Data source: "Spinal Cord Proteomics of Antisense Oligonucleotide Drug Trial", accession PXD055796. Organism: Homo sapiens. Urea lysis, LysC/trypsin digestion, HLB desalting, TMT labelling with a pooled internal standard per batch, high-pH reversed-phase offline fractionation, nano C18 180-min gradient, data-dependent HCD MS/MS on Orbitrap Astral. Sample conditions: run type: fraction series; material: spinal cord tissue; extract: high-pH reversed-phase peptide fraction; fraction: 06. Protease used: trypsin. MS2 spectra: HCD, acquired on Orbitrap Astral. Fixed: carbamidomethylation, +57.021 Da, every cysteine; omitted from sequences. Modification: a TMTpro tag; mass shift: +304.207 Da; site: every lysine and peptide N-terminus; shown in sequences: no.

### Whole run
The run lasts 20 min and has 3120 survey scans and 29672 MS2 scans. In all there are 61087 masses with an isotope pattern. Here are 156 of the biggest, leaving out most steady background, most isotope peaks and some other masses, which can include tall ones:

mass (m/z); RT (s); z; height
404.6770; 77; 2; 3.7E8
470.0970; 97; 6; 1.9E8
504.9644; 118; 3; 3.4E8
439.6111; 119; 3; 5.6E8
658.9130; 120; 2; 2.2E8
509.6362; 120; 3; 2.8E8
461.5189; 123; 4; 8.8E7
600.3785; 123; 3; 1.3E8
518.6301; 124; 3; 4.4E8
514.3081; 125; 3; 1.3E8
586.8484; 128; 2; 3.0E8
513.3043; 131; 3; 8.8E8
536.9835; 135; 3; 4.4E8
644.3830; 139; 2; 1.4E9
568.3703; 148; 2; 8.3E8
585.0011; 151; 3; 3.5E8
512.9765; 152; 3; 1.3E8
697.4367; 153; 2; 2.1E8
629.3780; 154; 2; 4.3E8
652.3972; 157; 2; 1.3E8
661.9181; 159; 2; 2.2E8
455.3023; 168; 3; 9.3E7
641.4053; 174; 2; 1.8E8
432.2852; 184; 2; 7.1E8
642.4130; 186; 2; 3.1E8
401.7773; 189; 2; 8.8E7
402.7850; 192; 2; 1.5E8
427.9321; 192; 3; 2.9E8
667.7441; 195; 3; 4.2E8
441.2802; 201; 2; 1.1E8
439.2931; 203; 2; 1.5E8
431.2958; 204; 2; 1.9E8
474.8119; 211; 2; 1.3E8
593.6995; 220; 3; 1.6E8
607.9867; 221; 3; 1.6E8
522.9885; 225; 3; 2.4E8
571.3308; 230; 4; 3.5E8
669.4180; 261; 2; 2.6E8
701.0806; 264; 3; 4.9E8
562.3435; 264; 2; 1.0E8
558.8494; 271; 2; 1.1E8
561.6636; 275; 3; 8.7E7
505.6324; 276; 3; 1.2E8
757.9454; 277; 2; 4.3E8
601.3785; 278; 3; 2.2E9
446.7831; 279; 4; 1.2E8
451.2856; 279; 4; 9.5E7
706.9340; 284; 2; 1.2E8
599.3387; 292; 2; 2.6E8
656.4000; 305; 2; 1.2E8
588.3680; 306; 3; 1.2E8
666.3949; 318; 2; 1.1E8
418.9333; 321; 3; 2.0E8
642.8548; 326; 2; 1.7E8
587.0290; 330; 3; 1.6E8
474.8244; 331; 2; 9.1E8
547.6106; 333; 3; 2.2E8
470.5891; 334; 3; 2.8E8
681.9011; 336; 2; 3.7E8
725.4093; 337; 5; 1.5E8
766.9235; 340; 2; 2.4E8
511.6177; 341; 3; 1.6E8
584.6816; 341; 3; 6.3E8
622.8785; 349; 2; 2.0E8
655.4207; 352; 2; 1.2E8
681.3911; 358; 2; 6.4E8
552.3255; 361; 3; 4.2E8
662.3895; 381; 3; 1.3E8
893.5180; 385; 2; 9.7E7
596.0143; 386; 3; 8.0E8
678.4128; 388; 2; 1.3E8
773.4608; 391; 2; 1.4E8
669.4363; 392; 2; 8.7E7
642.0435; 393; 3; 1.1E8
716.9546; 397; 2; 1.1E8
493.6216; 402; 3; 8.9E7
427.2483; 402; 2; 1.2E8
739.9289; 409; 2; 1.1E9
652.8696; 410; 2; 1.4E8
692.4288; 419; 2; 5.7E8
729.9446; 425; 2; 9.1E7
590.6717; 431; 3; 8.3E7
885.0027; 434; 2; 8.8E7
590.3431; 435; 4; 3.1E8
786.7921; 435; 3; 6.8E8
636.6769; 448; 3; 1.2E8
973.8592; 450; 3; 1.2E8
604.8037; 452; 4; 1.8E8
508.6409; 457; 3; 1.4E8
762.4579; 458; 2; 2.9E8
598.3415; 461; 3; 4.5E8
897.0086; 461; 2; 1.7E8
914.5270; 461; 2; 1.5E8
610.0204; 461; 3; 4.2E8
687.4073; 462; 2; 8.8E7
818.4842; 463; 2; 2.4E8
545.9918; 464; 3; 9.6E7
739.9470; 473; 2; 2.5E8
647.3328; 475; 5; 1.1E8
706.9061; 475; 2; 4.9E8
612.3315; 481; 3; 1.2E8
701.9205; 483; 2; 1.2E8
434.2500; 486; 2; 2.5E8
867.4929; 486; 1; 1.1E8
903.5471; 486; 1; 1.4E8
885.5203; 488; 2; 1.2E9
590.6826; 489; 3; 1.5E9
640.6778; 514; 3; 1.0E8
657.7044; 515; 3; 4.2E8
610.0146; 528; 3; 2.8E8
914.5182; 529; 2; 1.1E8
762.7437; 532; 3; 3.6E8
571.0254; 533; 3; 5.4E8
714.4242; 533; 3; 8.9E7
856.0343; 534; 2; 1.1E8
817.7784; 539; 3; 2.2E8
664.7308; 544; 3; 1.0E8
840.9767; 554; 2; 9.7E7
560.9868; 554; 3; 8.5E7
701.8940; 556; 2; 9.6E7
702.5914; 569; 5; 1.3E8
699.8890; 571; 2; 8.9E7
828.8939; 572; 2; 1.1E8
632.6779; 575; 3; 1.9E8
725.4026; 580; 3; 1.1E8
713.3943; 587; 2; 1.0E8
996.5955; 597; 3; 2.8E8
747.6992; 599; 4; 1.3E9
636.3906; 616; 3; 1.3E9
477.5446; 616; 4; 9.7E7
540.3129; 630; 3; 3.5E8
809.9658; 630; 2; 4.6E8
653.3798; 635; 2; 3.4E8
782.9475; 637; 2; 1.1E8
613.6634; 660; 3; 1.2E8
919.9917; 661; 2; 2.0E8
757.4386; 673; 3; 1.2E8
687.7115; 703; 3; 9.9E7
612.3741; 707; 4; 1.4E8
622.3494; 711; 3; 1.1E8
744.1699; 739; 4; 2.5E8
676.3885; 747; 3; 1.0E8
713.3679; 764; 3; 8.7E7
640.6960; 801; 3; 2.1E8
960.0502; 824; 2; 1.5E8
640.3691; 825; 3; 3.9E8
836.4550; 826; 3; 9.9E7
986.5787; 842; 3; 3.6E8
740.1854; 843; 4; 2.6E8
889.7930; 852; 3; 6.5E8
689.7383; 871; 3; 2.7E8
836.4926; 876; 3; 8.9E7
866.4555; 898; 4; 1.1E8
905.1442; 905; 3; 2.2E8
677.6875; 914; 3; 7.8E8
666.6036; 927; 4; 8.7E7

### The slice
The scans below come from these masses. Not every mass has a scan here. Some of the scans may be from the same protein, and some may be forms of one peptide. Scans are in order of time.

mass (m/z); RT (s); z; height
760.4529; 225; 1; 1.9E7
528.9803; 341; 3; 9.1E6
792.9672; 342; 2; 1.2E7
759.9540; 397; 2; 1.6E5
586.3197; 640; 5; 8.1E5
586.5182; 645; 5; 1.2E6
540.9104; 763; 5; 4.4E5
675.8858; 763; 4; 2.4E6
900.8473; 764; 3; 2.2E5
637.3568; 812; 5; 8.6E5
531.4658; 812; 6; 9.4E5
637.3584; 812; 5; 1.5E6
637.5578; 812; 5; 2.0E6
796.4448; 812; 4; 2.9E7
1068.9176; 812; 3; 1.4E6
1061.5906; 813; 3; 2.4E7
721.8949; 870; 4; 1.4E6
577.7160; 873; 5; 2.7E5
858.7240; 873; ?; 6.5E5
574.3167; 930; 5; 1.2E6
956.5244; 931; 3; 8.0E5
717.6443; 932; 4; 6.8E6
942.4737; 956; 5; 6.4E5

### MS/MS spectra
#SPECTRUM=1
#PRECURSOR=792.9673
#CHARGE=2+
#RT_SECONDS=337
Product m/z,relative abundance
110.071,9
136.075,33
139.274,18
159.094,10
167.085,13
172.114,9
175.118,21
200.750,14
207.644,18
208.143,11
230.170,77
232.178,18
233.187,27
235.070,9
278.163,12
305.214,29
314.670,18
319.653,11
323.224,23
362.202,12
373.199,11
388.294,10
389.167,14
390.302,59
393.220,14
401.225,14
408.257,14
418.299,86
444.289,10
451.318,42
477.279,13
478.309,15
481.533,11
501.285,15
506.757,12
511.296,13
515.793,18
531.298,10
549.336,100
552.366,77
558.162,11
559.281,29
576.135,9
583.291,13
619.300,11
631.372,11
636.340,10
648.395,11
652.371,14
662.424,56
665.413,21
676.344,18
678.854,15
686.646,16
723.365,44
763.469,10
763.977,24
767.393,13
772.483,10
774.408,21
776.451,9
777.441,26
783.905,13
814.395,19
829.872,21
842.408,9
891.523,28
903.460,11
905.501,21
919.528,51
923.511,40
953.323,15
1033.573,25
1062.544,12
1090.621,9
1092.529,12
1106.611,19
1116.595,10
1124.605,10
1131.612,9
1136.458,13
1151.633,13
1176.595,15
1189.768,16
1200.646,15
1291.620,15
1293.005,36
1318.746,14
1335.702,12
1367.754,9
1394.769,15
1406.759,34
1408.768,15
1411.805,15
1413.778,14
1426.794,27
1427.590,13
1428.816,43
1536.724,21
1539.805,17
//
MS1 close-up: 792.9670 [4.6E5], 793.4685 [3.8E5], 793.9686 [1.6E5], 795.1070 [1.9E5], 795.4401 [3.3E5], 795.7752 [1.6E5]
Likeliest peptide: LMIEQNTK - confident
What each peak is:
- tag ion, 305.214
- a1, 390.302
- b1, 418.299
- y1, 451.318
- b2, 549.336
- y2, 552.366
- y3-H2O, 648.395
- b3, 662.424
- y4-H2O, 776.451
- y4-NH3, 777.441
- a5, 891.523
- y5-H2O, 905.501
- b5, 919.528
- y5, 923.511
- b6, 1033.573
- b7-H2O, 1116.595

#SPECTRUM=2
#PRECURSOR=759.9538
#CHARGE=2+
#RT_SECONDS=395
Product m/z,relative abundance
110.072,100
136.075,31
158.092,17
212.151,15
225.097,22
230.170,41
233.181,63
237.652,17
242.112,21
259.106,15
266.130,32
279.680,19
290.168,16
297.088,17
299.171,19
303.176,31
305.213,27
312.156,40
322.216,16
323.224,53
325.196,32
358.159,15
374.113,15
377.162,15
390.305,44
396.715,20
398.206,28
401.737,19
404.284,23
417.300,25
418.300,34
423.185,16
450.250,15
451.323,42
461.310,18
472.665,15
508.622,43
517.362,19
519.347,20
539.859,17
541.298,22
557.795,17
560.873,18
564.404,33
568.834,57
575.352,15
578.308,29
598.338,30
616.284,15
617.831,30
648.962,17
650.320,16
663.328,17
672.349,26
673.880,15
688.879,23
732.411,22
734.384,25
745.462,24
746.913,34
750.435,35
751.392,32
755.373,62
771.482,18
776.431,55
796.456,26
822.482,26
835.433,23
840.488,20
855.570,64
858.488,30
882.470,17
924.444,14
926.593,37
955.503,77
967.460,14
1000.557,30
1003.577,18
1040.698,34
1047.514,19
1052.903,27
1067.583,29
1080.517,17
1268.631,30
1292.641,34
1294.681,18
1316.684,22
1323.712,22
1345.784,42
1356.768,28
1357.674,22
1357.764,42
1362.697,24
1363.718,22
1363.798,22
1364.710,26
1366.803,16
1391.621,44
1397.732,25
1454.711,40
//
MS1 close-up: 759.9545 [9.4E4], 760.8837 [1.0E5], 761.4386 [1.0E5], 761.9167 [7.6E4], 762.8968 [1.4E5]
Likeliest peptide: ITGTYDLK - tentative
What each peak is:
- immonium Y, 136.075
- tag ion, 305.213
- a1, 390.305
- b1, 418.300
- y1, 451.323
- b2, 519.347
- y2, 564.404
- b5-H2O, 822.482
- b5, 840.488
- b6, 955.503
- y6, 1000.557

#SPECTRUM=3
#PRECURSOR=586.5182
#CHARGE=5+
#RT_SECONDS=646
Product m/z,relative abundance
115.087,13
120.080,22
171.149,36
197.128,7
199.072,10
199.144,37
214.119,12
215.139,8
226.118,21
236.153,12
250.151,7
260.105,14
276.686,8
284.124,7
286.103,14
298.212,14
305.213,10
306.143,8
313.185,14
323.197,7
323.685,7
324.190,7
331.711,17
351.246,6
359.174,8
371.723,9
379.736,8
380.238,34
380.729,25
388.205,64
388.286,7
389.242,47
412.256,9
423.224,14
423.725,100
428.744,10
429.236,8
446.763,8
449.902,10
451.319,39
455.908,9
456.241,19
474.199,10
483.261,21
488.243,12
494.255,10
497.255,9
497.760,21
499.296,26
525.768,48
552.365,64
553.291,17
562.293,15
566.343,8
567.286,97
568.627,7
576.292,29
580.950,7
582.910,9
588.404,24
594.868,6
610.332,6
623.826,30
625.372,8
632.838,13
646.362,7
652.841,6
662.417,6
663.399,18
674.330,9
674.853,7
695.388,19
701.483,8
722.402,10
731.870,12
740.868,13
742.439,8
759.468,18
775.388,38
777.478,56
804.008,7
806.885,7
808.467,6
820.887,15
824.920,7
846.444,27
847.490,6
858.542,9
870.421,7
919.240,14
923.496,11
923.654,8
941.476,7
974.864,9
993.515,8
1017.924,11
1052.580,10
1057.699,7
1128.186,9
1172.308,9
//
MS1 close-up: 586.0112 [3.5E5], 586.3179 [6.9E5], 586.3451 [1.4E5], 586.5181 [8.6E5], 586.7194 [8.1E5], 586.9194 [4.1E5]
Likeliest peptide: GHFEAFGTLTDCVVVVNPQTK with an M+1 precursor - confident
What each peak is:
- immonium F, 120.080
- internal VV-CO, 171.149
- internal TL-H2O, 197.128
- internal VV, 199.144
- internal VN, 214.119
- internal TL, 215.139
- internal PQ, 226.118
- b2^2, 250.151
- internal CV, 260.105
- y2^2, 276.686
- internal VVV, 298.212
- tag ion, 305.213
- internal FGT, 306.143
- internal VVN, 313.185
- b3^2, 323.685
- b3^2+i, 324.190
- y3-H2O^2, 331.711
- internal CVV, 359.174
- y4-H2O^2, 380.238
- y4-NH3^2, 380.729
- b4^2, 388.205
- y4^2, 389.242
- internal VVVN, 412.256
- b5^2, 423.725
- y1, 451.319
- internal DCVV, 474.199
- b6^2, 497.255
- b6^2+i, 497.760
- b2, 499.296
- b7^2, 525.768
- y2, 552.365
- b8-H2O^2, 567.286
- b8^2, 576.292
- prec-NH3^5, 582.910
- y8^2, 594.868
- b9-H2O^2, 623.826
- b9^2, 632.838
- b3, 646.362
- y3-H2O, 662.417
- y3-NH3, 663.399
- b11-H2O^2, 731.870
- b11^2, 740.868
- y4-H2O, 759.468
- y4, 777.478
- b12^2, 820.887
- b5, 846.444
- b13^2, 870.421
- b6, 993.515

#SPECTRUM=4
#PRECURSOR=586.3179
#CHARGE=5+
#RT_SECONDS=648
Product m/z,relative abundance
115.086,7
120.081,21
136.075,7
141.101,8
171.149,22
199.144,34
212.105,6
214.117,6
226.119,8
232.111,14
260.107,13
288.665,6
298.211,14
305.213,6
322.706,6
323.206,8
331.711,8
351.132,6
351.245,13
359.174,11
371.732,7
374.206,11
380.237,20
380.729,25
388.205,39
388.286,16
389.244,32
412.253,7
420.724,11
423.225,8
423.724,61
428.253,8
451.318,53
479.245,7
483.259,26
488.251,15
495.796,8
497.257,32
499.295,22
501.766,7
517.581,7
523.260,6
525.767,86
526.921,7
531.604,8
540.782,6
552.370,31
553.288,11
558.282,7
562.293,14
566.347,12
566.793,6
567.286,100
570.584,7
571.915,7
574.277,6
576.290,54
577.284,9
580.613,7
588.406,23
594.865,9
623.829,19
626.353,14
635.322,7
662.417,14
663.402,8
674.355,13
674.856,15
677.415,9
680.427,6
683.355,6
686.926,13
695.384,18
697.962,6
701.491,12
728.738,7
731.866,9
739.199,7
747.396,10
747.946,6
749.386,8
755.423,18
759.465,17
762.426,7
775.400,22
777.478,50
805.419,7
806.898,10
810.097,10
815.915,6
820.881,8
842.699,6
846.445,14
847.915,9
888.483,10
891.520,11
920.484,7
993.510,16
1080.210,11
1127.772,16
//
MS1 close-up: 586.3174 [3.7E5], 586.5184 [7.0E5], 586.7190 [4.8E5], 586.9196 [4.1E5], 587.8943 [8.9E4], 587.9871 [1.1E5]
Likeliest peptide: GHFEAFGTLTDCVVVVNPQTK - confident
What each peak is:
- immonium F, 120.081
- internal VV-CO, 171.149
- internal VV, 199.144
- internal VN, 214.117
- internal PQ, 226.119
- internal CV-CO, 232.111
- internal CV, 260.107
- internal VVV, 298.211
- tag ion, 305.213
- y3-H2O^2, 331.711
- internal CVV, 359.174
- y4-H2O^2, 380.237
- y4-NH3^2, 380.729
- b4^2, 388.205
- y4^2, 389.244
- internal VVVN, 412.253
- b5^2, 423.724
- y1, 451.318
- b6-H2O^2, 488.251
- y6^2, 495.796
- b6^2, 497.257
- b2, 499.295
- b7^2, 525.767
- y2, 552.370
- b8-H2O^2, 567.286
- b8^2, 576.290
- y8^2, 594.865
- b9-H2O^2, 623.829
- y3-H2O, 662.417
- y3-NH3, 663.402
- b10-H2O^2, 674.355
- b10-H2O^2+i, 674.856
- y3, 680.427
- b10^2, 683.355
- b11-H2O^2, 731.866
- y4-H2O, 759.465
- b4, 775.400
- y4, 777.478
- b12^2, 820.881
- b5, 846.445
- y5, 891.520
- b6, 993.510

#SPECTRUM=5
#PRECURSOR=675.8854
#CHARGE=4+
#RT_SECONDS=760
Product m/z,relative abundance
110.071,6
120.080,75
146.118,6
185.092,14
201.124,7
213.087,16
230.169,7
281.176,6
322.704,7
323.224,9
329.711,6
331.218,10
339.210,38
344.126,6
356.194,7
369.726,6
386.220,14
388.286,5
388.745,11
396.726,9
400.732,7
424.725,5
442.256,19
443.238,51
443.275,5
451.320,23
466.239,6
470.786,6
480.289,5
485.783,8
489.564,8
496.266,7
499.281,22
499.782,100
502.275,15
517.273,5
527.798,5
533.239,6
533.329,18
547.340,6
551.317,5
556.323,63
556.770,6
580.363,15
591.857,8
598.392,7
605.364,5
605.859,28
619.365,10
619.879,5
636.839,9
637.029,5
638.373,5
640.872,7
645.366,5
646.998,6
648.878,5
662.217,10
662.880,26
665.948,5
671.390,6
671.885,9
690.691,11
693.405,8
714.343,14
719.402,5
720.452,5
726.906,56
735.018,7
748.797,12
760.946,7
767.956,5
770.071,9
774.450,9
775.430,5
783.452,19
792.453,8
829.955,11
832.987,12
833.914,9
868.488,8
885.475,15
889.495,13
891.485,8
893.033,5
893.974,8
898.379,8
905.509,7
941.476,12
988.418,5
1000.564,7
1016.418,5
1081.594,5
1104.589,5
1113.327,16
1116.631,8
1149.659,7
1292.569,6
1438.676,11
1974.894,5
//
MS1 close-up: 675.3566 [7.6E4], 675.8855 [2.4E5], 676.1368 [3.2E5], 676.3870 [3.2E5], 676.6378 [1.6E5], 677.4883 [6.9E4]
Likeliest peptide: IDTHNIIVNQLVFPDPEK - confident
What each peak is:
- immonium H, 110.071
- immonium F, 120.080
- internal PD-CO, 185.092
- internal PD, 213.087
- y3^2, 339.210
- internal NQL, 356.194
- b4^2, 386.220
- y4^2, 396.726
- b5^2, 443.238
- y1, 451.320
- internal THNI, 466.239
- b6^2, 499.782
- b2, 533.329
- b7^2, 556.323
- y2, 580.363
- b8^2, 605.859
- b9^2, 662.880
- prec-H2O^4, 671.390
- b10^2, 726.906
- b11-H2O^2, 774.450
- b11^2, 783.452
- b12^2, 832.987
- b5, 885.475
- y5, 889.495

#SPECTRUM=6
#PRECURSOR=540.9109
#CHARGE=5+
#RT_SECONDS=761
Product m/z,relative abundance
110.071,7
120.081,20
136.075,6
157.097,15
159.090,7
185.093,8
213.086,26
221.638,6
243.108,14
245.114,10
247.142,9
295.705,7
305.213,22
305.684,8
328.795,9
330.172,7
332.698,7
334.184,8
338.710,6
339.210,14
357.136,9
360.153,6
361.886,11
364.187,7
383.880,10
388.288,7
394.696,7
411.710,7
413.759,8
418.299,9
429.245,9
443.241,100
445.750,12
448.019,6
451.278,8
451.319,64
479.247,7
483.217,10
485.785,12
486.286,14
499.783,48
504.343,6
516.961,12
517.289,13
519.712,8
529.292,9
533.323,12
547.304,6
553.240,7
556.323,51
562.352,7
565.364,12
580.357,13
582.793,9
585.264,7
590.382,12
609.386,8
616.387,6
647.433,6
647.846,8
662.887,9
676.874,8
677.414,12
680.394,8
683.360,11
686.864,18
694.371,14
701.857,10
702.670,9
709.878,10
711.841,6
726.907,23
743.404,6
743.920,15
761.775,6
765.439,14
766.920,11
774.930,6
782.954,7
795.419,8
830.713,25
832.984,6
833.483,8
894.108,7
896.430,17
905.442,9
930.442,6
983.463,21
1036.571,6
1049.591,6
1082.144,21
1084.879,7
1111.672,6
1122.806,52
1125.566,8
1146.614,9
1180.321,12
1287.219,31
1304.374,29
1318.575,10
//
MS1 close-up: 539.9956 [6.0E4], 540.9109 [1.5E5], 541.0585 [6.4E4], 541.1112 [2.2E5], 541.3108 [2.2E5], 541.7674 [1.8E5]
The same neutral mass as scan 5, at another charge and at about the same time. Recurring here: that scan's b6^2, b7^2, b9^2, b10^2, b12^2, y1, y2 and y3^2.
Likeliest peptide: IDTHNIIVNQLVFPDPEK - confident
What each peak is:
- immonium H, 110.071
- immonium F, 120.081
- tag ion, 305.213
- y3^2, 339.210
- internal FPD, 360.153
- b1, 418.299
- b5^2, 443.241
- y1, 451.319
- b6^2, 499.783
- b2, 533.323
- b7^2, 556.323
- y2-H2O, 562.352
- y2, 580.357
- b9^2, 662.887
- y3, 677.414
- b10^2, 726.907
- b11-NH3^2, 774.930
- b12^2, 832.984
- b12^2+i, 833.483
- y6, 1036.571

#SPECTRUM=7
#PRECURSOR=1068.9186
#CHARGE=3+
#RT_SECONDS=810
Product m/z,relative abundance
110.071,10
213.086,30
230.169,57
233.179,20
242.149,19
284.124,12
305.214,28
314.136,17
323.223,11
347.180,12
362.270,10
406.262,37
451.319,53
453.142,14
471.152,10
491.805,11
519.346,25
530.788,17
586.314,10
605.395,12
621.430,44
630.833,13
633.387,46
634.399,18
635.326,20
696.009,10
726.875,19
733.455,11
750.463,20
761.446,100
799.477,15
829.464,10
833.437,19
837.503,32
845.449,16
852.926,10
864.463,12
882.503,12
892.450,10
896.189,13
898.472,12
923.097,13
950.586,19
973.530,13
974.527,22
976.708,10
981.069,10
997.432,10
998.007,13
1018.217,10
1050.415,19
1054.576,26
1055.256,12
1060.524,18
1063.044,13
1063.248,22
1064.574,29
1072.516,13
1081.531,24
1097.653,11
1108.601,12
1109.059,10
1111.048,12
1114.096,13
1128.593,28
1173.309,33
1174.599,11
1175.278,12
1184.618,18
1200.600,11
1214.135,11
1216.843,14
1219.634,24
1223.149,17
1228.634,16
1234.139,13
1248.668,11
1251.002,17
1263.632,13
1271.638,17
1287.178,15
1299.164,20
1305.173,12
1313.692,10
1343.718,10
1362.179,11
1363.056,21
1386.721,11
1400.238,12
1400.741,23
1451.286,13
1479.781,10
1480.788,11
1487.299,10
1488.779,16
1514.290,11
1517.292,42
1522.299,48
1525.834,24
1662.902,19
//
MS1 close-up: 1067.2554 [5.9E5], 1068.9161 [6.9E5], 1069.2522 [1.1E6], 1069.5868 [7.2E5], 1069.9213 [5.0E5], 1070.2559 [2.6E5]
Likeliest peptide: no confident match

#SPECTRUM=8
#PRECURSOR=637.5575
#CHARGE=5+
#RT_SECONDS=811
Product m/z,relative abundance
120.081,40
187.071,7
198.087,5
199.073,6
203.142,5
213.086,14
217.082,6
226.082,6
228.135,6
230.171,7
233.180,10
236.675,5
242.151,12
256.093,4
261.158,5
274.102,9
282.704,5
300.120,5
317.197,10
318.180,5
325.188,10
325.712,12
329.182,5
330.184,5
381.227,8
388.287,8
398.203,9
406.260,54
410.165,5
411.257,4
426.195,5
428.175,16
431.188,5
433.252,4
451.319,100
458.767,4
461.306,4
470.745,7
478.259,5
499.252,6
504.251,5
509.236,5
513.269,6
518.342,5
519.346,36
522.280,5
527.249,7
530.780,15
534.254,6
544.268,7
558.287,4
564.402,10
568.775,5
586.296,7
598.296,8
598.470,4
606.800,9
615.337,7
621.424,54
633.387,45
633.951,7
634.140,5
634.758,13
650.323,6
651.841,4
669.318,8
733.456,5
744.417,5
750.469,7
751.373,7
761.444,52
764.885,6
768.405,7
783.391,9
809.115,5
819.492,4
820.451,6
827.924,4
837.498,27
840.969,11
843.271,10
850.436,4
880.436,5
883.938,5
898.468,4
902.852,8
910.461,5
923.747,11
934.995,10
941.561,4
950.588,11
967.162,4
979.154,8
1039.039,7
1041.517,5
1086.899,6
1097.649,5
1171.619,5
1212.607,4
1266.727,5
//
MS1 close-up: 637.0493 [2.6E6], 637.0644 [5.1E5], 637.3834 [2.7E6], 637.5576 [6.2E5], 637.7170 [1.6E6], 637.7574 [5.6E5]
Likeliest peptide: TLNQPDSQLQLTTGNGLFLSEGLK with an M+1 precursor - fairly confident
What each peak is:
- immonium F, 120.081
- internal EG, 187.071
- internal PD, 213.086
- internal SE, 217.082
- internal LN, 228.135
- internal QL, 242.151
- internal SEG-H2O, 256.093
- internal LF, 261.158
- internal SEG, 274.102
- y2^2, 282.704
- internal PDS, 300.120
- internal GLF, 318.180
- internal SQL, 329.182
- b1, 406.260
- internal QPDS, 428.175
- y1, 451.319
- b2, 519.346
- y2, 564.402
- y3, 621.424
- b3, 633.387
- prec-NH3^5, 633.951
- internal PDSQLQ, 669.318
- a4, 733.456
- b4-NH3, 744.417
- y4, 750.469
- b4, 761.444
- y5-H2O, 819.492
- y5, 837.498
- y6, 950.588
- y7, 1097.649

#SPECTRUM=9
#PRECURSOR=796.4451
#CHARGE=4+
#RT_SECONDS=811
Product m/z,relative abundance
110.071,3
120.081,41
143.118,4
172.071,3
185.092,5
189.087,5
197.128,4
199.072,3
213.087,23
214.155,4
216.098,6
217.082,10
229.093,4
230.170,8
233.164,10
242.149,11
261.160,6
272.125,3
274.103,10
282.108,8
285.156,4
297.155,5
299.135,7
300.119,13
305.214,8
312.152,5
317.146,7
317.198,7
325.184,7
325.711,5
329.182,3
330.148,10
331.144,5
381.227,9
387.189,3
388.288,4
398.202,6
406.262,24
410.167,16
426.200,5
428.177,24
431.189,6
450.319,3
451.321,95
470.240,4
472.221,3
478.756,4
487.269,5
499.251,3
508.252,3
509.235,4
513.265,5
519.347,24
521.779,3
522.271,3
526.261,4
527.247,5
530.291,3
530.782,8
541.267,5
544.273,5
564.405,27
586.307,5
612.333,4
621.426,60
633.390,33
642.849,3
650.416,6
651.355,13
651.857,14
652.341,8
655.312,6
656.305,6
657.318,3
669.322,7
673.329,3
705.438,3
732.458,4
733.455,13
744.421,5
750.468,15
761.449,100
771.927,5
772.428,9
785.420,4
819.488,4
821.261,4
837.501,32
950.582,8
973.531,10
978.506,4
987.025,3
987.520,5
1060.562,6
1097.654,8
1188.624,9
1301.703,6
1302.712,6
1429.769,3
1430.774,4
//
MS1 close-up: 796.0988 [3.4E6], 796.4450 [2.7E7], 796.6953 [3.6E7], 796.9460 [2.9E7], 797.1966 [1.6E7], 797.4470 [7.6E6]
Likeliest peptide: TLNQPDSQLQLTTGNGLFLSEGLK - confident
What each peak is:
- immonium F, 120.081
- internal GN, 172.071
- internal PD-CO, 185.092
- internal SE-CO, 189.087
- internal SE-H2O, 199.072
- internal PD, 213.087
- internal QL-CO, 214.155
- internal SQ, 216.098
- internal SE, 217.082
- internal GNG, 229.093
- internal LF-CO, 233.164
- internal QL, 242.149
- internal LF, 261.160
- internal SEG, 274.103
- internal PDS-H2O, 282.108
- internal NGL, 285.156
- internal PDS, 300.119
- tag ion, 305.214
- internal SQL, 329.182
- internal LSEG, 387.189
- b1, 406.262
- internal QPDS, 428.177
- y1, 451.321
- b2, 519.347
- y2, 564.405
- y3, 621.426
- b3, 633.390
- internal PDSQLQ, 669.322
- y4-H2O, 732.458
- a4, 733.455
- b4-NH3, 744.421
- y4, 750.468
- b4, 761.449
- y5-H2O, 819.488
- y5, 837.501
- y6, 950.582
- b6, 973.531
- b7, 1060.562
- y7, 1097.654
- b8, 1188.624
- b9, 1301.703
- b9+i, 1302.712
- b10, 1429.769
- b10+i, 1430.774

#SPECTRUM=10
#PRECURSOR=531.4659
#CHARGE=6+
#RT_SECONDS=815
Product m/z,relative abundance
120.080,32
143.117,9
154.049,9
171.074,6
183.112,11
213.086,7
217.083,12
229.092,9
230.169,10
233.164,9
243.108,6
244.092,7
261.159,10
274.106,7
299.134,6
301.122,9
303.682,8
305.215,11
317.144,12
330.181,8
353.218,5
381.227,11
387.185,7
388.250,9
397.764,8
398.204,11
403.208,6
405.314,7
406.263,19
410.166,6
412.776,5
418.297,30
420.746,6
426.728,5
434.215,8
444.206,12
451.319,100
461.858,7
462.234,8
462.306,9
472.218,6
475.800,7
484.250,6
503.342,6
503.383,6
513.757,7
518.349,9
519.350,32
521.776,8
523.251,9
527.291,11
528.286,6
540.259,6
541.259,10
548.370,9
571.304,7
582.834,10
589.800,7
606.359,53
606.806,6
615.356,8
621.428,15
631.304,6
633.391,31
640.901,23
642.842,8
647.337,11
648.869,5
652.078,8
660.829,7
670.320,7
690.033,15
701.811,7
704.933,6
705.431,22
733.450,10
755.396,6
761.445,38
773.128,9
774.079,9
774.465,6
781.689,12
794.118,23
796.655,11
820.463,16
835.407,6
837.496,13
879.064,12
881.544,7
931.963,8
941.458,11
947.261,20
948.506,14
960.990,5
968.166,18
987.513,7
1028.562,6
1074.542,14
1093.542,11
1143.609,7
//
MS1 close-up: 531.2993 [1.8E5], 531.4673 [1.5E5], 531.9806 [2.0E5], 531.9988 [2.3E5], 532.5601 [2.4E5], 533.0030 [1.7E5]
Likeliest peptide: TLNQPDSQLQLTTGNGLFLSEGLK with an M+1 precursor - fairly confident
What each peak is:
- immonium F, 120.080
- internal GNG, 229.092
- internal SEG, 274.106
- tag ion, 305.215
- b1, 406.263
- y1, 451.319
- y6^2, 475.800
- b2, 519.350
- prec-H2O^6, 528.286
- y3, 621.428
- b3, 633.391
- y4-NH3, 733.450
- b4, 761.445
- y5-NH3, 820.463
- y5, 837.496

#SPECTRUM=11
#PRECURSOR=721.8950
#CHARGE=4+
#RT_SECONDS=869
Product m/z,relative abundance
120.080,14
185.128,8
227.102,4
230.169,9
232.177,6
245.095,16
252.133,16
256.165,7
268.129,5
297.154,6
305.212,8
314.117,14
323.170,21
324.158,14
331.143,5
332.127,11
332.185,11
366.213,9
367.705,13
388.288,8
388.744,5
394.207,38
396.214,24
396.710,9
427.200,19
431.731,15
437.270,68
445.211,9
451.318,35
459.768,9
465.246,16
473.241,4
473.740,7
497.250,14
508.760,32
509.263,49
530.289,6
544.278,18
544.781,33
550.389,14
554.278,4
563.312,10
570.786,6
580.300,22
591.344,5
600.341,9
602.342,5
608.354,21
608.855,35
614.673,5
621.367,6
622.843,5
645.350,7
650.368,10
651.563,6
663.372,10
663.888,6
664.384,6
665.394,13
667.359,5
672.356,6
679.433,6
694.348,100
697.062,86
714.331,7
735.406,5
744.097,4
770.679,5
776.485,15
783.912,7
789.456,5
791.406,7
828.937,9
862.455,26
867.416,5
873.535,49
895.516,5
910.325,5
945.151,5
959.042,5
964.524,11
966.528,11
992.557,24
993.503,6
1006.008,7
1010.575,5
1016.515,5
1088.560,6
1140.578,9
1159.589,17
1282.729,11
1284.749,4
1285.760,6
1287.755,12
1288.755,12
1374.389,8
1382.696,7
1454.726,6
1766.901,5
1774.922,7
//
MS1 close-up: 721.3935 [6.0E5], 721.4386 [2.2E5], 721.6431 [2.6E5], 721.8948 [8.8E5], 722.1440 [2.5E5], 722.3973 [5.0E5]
Likeliest peptide: GTEAAGAMFLEAIPM(ox)SIPPEVK with an M+1 precursor - fairly confident; or GTEAAGAMFLEAIP(ox)MSIPPEVK with an M+1 precursor - doubtful
Localization is not certain.
What each peak is, assuming the first:
- immonium F, 120.080
- tag ion, 305.212
- internal PM(ox)S-H2O, 314.117
- internal PPE, 324.158
- internal AGAM, 331.143
- internal PM(ox)S, 332.127
- y4^2, 388.744
- y5^2, 437.270
- internal IPM(ox)S, 445.211
- y1, 451.318
- y2, 550.389
- y8-NH3^2, 602.342
- b4-H2O, 645.350
- y9-H2O^2, 650.368
- b4, 663.372
- y3, 679.433
- y4, 776.485
- b6, 791.406
- b7, 862.455
- y5, 873.535
- b8, 993.503
- b9, 1140.578
- b11, 1382.696

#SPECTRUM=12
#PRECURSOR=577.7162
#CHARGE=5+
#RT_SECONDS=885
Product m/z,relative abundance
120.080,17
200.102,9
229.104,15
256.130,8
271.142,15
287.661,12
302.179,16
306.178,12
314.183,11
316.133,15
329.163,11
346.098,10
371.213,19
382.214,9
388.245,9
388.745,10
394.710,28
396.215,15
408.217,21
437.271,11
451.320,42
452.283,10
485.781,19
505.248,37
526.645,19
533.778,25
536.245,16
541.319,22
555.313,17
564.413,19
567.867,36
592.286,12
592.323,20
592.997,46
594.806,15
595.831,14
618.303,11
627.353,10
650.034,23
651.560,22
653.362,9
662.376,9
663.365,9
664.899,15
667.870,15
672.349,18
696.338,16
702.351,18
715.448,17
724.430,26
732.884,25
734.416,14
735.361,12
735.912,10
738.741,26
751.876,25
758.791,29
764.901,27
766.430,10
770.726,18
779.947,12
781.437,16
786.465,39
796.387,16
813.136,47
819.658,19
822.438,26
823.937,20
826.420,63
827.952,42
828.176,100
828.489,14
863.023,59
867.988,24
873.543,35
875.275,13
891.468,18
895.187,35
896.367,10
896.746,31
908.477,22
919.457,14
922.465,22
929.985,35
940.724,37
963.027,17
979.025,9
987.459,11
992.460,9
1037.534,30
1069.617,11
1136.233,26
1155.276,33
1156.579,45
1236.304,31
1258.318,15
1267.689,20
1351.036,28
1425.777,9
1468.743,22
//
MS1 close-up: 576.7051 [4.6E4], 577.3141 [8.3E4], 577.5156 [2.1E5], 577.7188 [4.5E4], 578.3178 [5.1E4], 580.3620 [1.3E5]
Likeliest peptide: GTEAAGAM(ox)FLEAIPMSIPPEVK with an M+1 precursor - leaning
What each peak is:
- immonium F, 120.080
- y4^2, 388.745
- y5^2, 437.271
- y1, 451.320
- b3, 592.323
- b4, 663.365
- y5, 873.543
- b9, 1156.579

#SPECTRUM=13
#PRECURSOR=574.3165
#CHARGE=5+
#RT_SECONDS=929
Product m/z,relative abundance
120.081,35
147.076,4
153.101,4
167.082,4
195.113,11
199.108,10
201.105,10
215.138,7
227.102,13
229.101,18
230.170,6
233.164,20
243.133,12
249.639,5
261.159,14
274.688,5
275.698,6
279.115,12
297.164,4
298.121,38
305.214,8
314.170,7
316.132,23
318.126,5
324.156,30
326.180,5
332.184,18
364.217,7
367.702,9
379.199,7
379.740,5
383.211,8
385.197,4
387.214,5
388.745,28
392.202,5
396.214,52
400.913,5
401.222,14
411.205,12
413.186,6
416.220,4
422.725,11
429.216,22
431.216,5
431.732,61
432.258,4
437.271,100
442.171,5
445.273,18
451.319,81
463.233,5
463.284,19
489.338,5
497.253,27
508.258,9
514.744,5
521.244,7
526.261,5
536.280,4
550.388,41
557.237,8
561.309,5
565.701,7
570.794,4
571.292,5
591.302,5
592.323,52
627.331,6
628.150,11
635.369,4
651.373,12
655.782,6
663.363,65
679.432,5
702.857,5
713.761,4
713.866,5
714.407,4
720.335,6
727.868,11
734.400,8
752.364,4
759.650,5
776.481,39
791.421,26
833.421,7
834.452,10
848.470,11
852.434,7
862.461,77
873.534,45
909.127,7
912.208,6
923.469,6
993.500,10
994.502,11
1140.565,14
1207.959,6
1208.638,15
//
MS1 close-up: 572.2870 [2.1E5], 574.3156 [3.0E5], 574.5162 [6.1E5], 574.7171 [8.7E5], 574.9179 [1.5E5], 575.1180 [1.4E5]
Likeliest peptide: GTEAAGAMFLEAIPMSIPPEVK - confident
What each peak is:
- immonium F, 120.081
- internal PP, 195.113
- internal PE-CO, 199.108
- internal PM-CO, 201.105
- internal LE-CO, 215.138
- internal PE, 227.102
- internal PM, 229.101
- internal FL-CO, 233.164
- internal LE, 243.133
- internal FL, 261.159
- y2^2, 275.698
- internal MF, 279.115
- internal PMS-H2O, 298.121
- tag ion, 305.214
- internal LEA, 314.170
- internal PMS, 316.132
- internal PPE, 324.156
- y4-H2O^2, 379.740
- y4^2, 388.745
- internal MFL, 392.202
- internal IPMS, 429.216
- y5^2, 437.271
- b2-H2O, 445.273
- y1, 451.319
- internal AMFL, 463.233
- b2, 463.284
- internal MFLE, 521.244
- y2, 550.388
- b3, 592.323
- a4, 635.369
- y9^2, 651.373
- b4, 663.363
- y3, 679.432
- b5, 734.400
- y4, 776.481
- b6, 791.421
- b7, 862.461
- y5, 873.534
- b8, 993.500
- b8+i, 994.502
- b9, 1140.565

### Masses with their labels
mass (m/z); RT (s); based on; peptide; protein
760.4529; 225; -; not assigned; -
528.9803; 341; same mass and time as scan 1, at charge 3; LMIEQNTK; SERPINA1
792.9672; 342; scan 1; LMIEQNTK; SERPINA1
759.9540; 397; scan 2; ITGTYDLK (uncertain); SERPINA1, if the peptide is right
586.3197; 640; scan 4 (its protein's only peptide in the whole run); GHFEAFGTLTDCVVVVNPQTK; HNRNPA0 (rests on one peptide)
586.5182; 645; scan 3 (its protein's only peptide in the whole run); GHFEAFGTLTDCVVVVNPQTK with an M+1 precursor; HNRNPA0 (rests on one peptide)
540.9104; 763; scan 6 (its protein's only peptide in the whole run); IDTHNIIVNQLVFPDPEK; GET3 (rests on one peptide)
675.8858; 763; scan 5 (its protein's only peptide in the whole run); IDTHNIIVNQLVFPDPEK; GET3 (rests on one peptide)
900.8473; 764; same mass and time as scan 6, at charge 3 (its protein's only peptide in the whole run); IDTHNIIVNQLVFPDPEK; GET3 (rests on one peptide)
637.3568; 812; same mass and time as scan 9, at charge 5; TLNQPDSQLQLTTGNGLFLSEGLK; SERPINA1
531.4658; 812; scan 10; TLNQPDSQLQLTTGNGLFLSEGLK with an M+1 precursor; SERPINA1
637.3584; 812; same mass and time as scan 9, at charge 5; TLNQPDSQLQLTTGNGLFLSEGLK; SERPINA1
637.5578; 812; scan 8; TLNQPDSQLQLTTGNGLFLSEGLK with an M+1 precursor; SERPINA1
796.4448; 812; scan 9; TLNQPDSQLQLTTGNGLFLSEGLK; SERPINA1
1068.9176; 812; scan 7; not assigned; -
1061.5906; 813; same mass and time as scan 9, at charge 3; TLNQPDSQLQLTTGNGLFLSEGLK; SERPINA1
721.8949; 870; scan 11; GTEAAGAMFLEAIPM(ox)SIPPEVK with an M+1 precursor (site uncertain); SERPINA1
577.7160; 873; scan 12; GTEAAGAM(ox)FLEAIPMSIPPEVK with an M+1 precursor (uncertain); SERPINA1, if the peptide is right
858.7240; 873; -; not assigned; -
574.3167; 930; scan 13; GTEAAGAMFLEAIPMSIPPEVK; SERPINA1
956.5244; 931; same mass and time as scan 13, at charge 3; GTEAAGAMFLEAIPMSIPPEVK; SERPINA1
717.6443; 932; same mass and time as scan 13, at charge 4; GTEAAGAMFLEAIPMSIPPEVK; SERPINA1
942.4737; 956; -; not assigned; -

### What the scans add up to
- Scans 1, 8, 9, 10, 11 and 13: 3 peptides of Alpha-1-antitrypsin (SERPINA1, P01009). These scans cover residues 126-149, 368-389 and 397-404 of its 418 residues. Scans 2 and 12 may belong here too.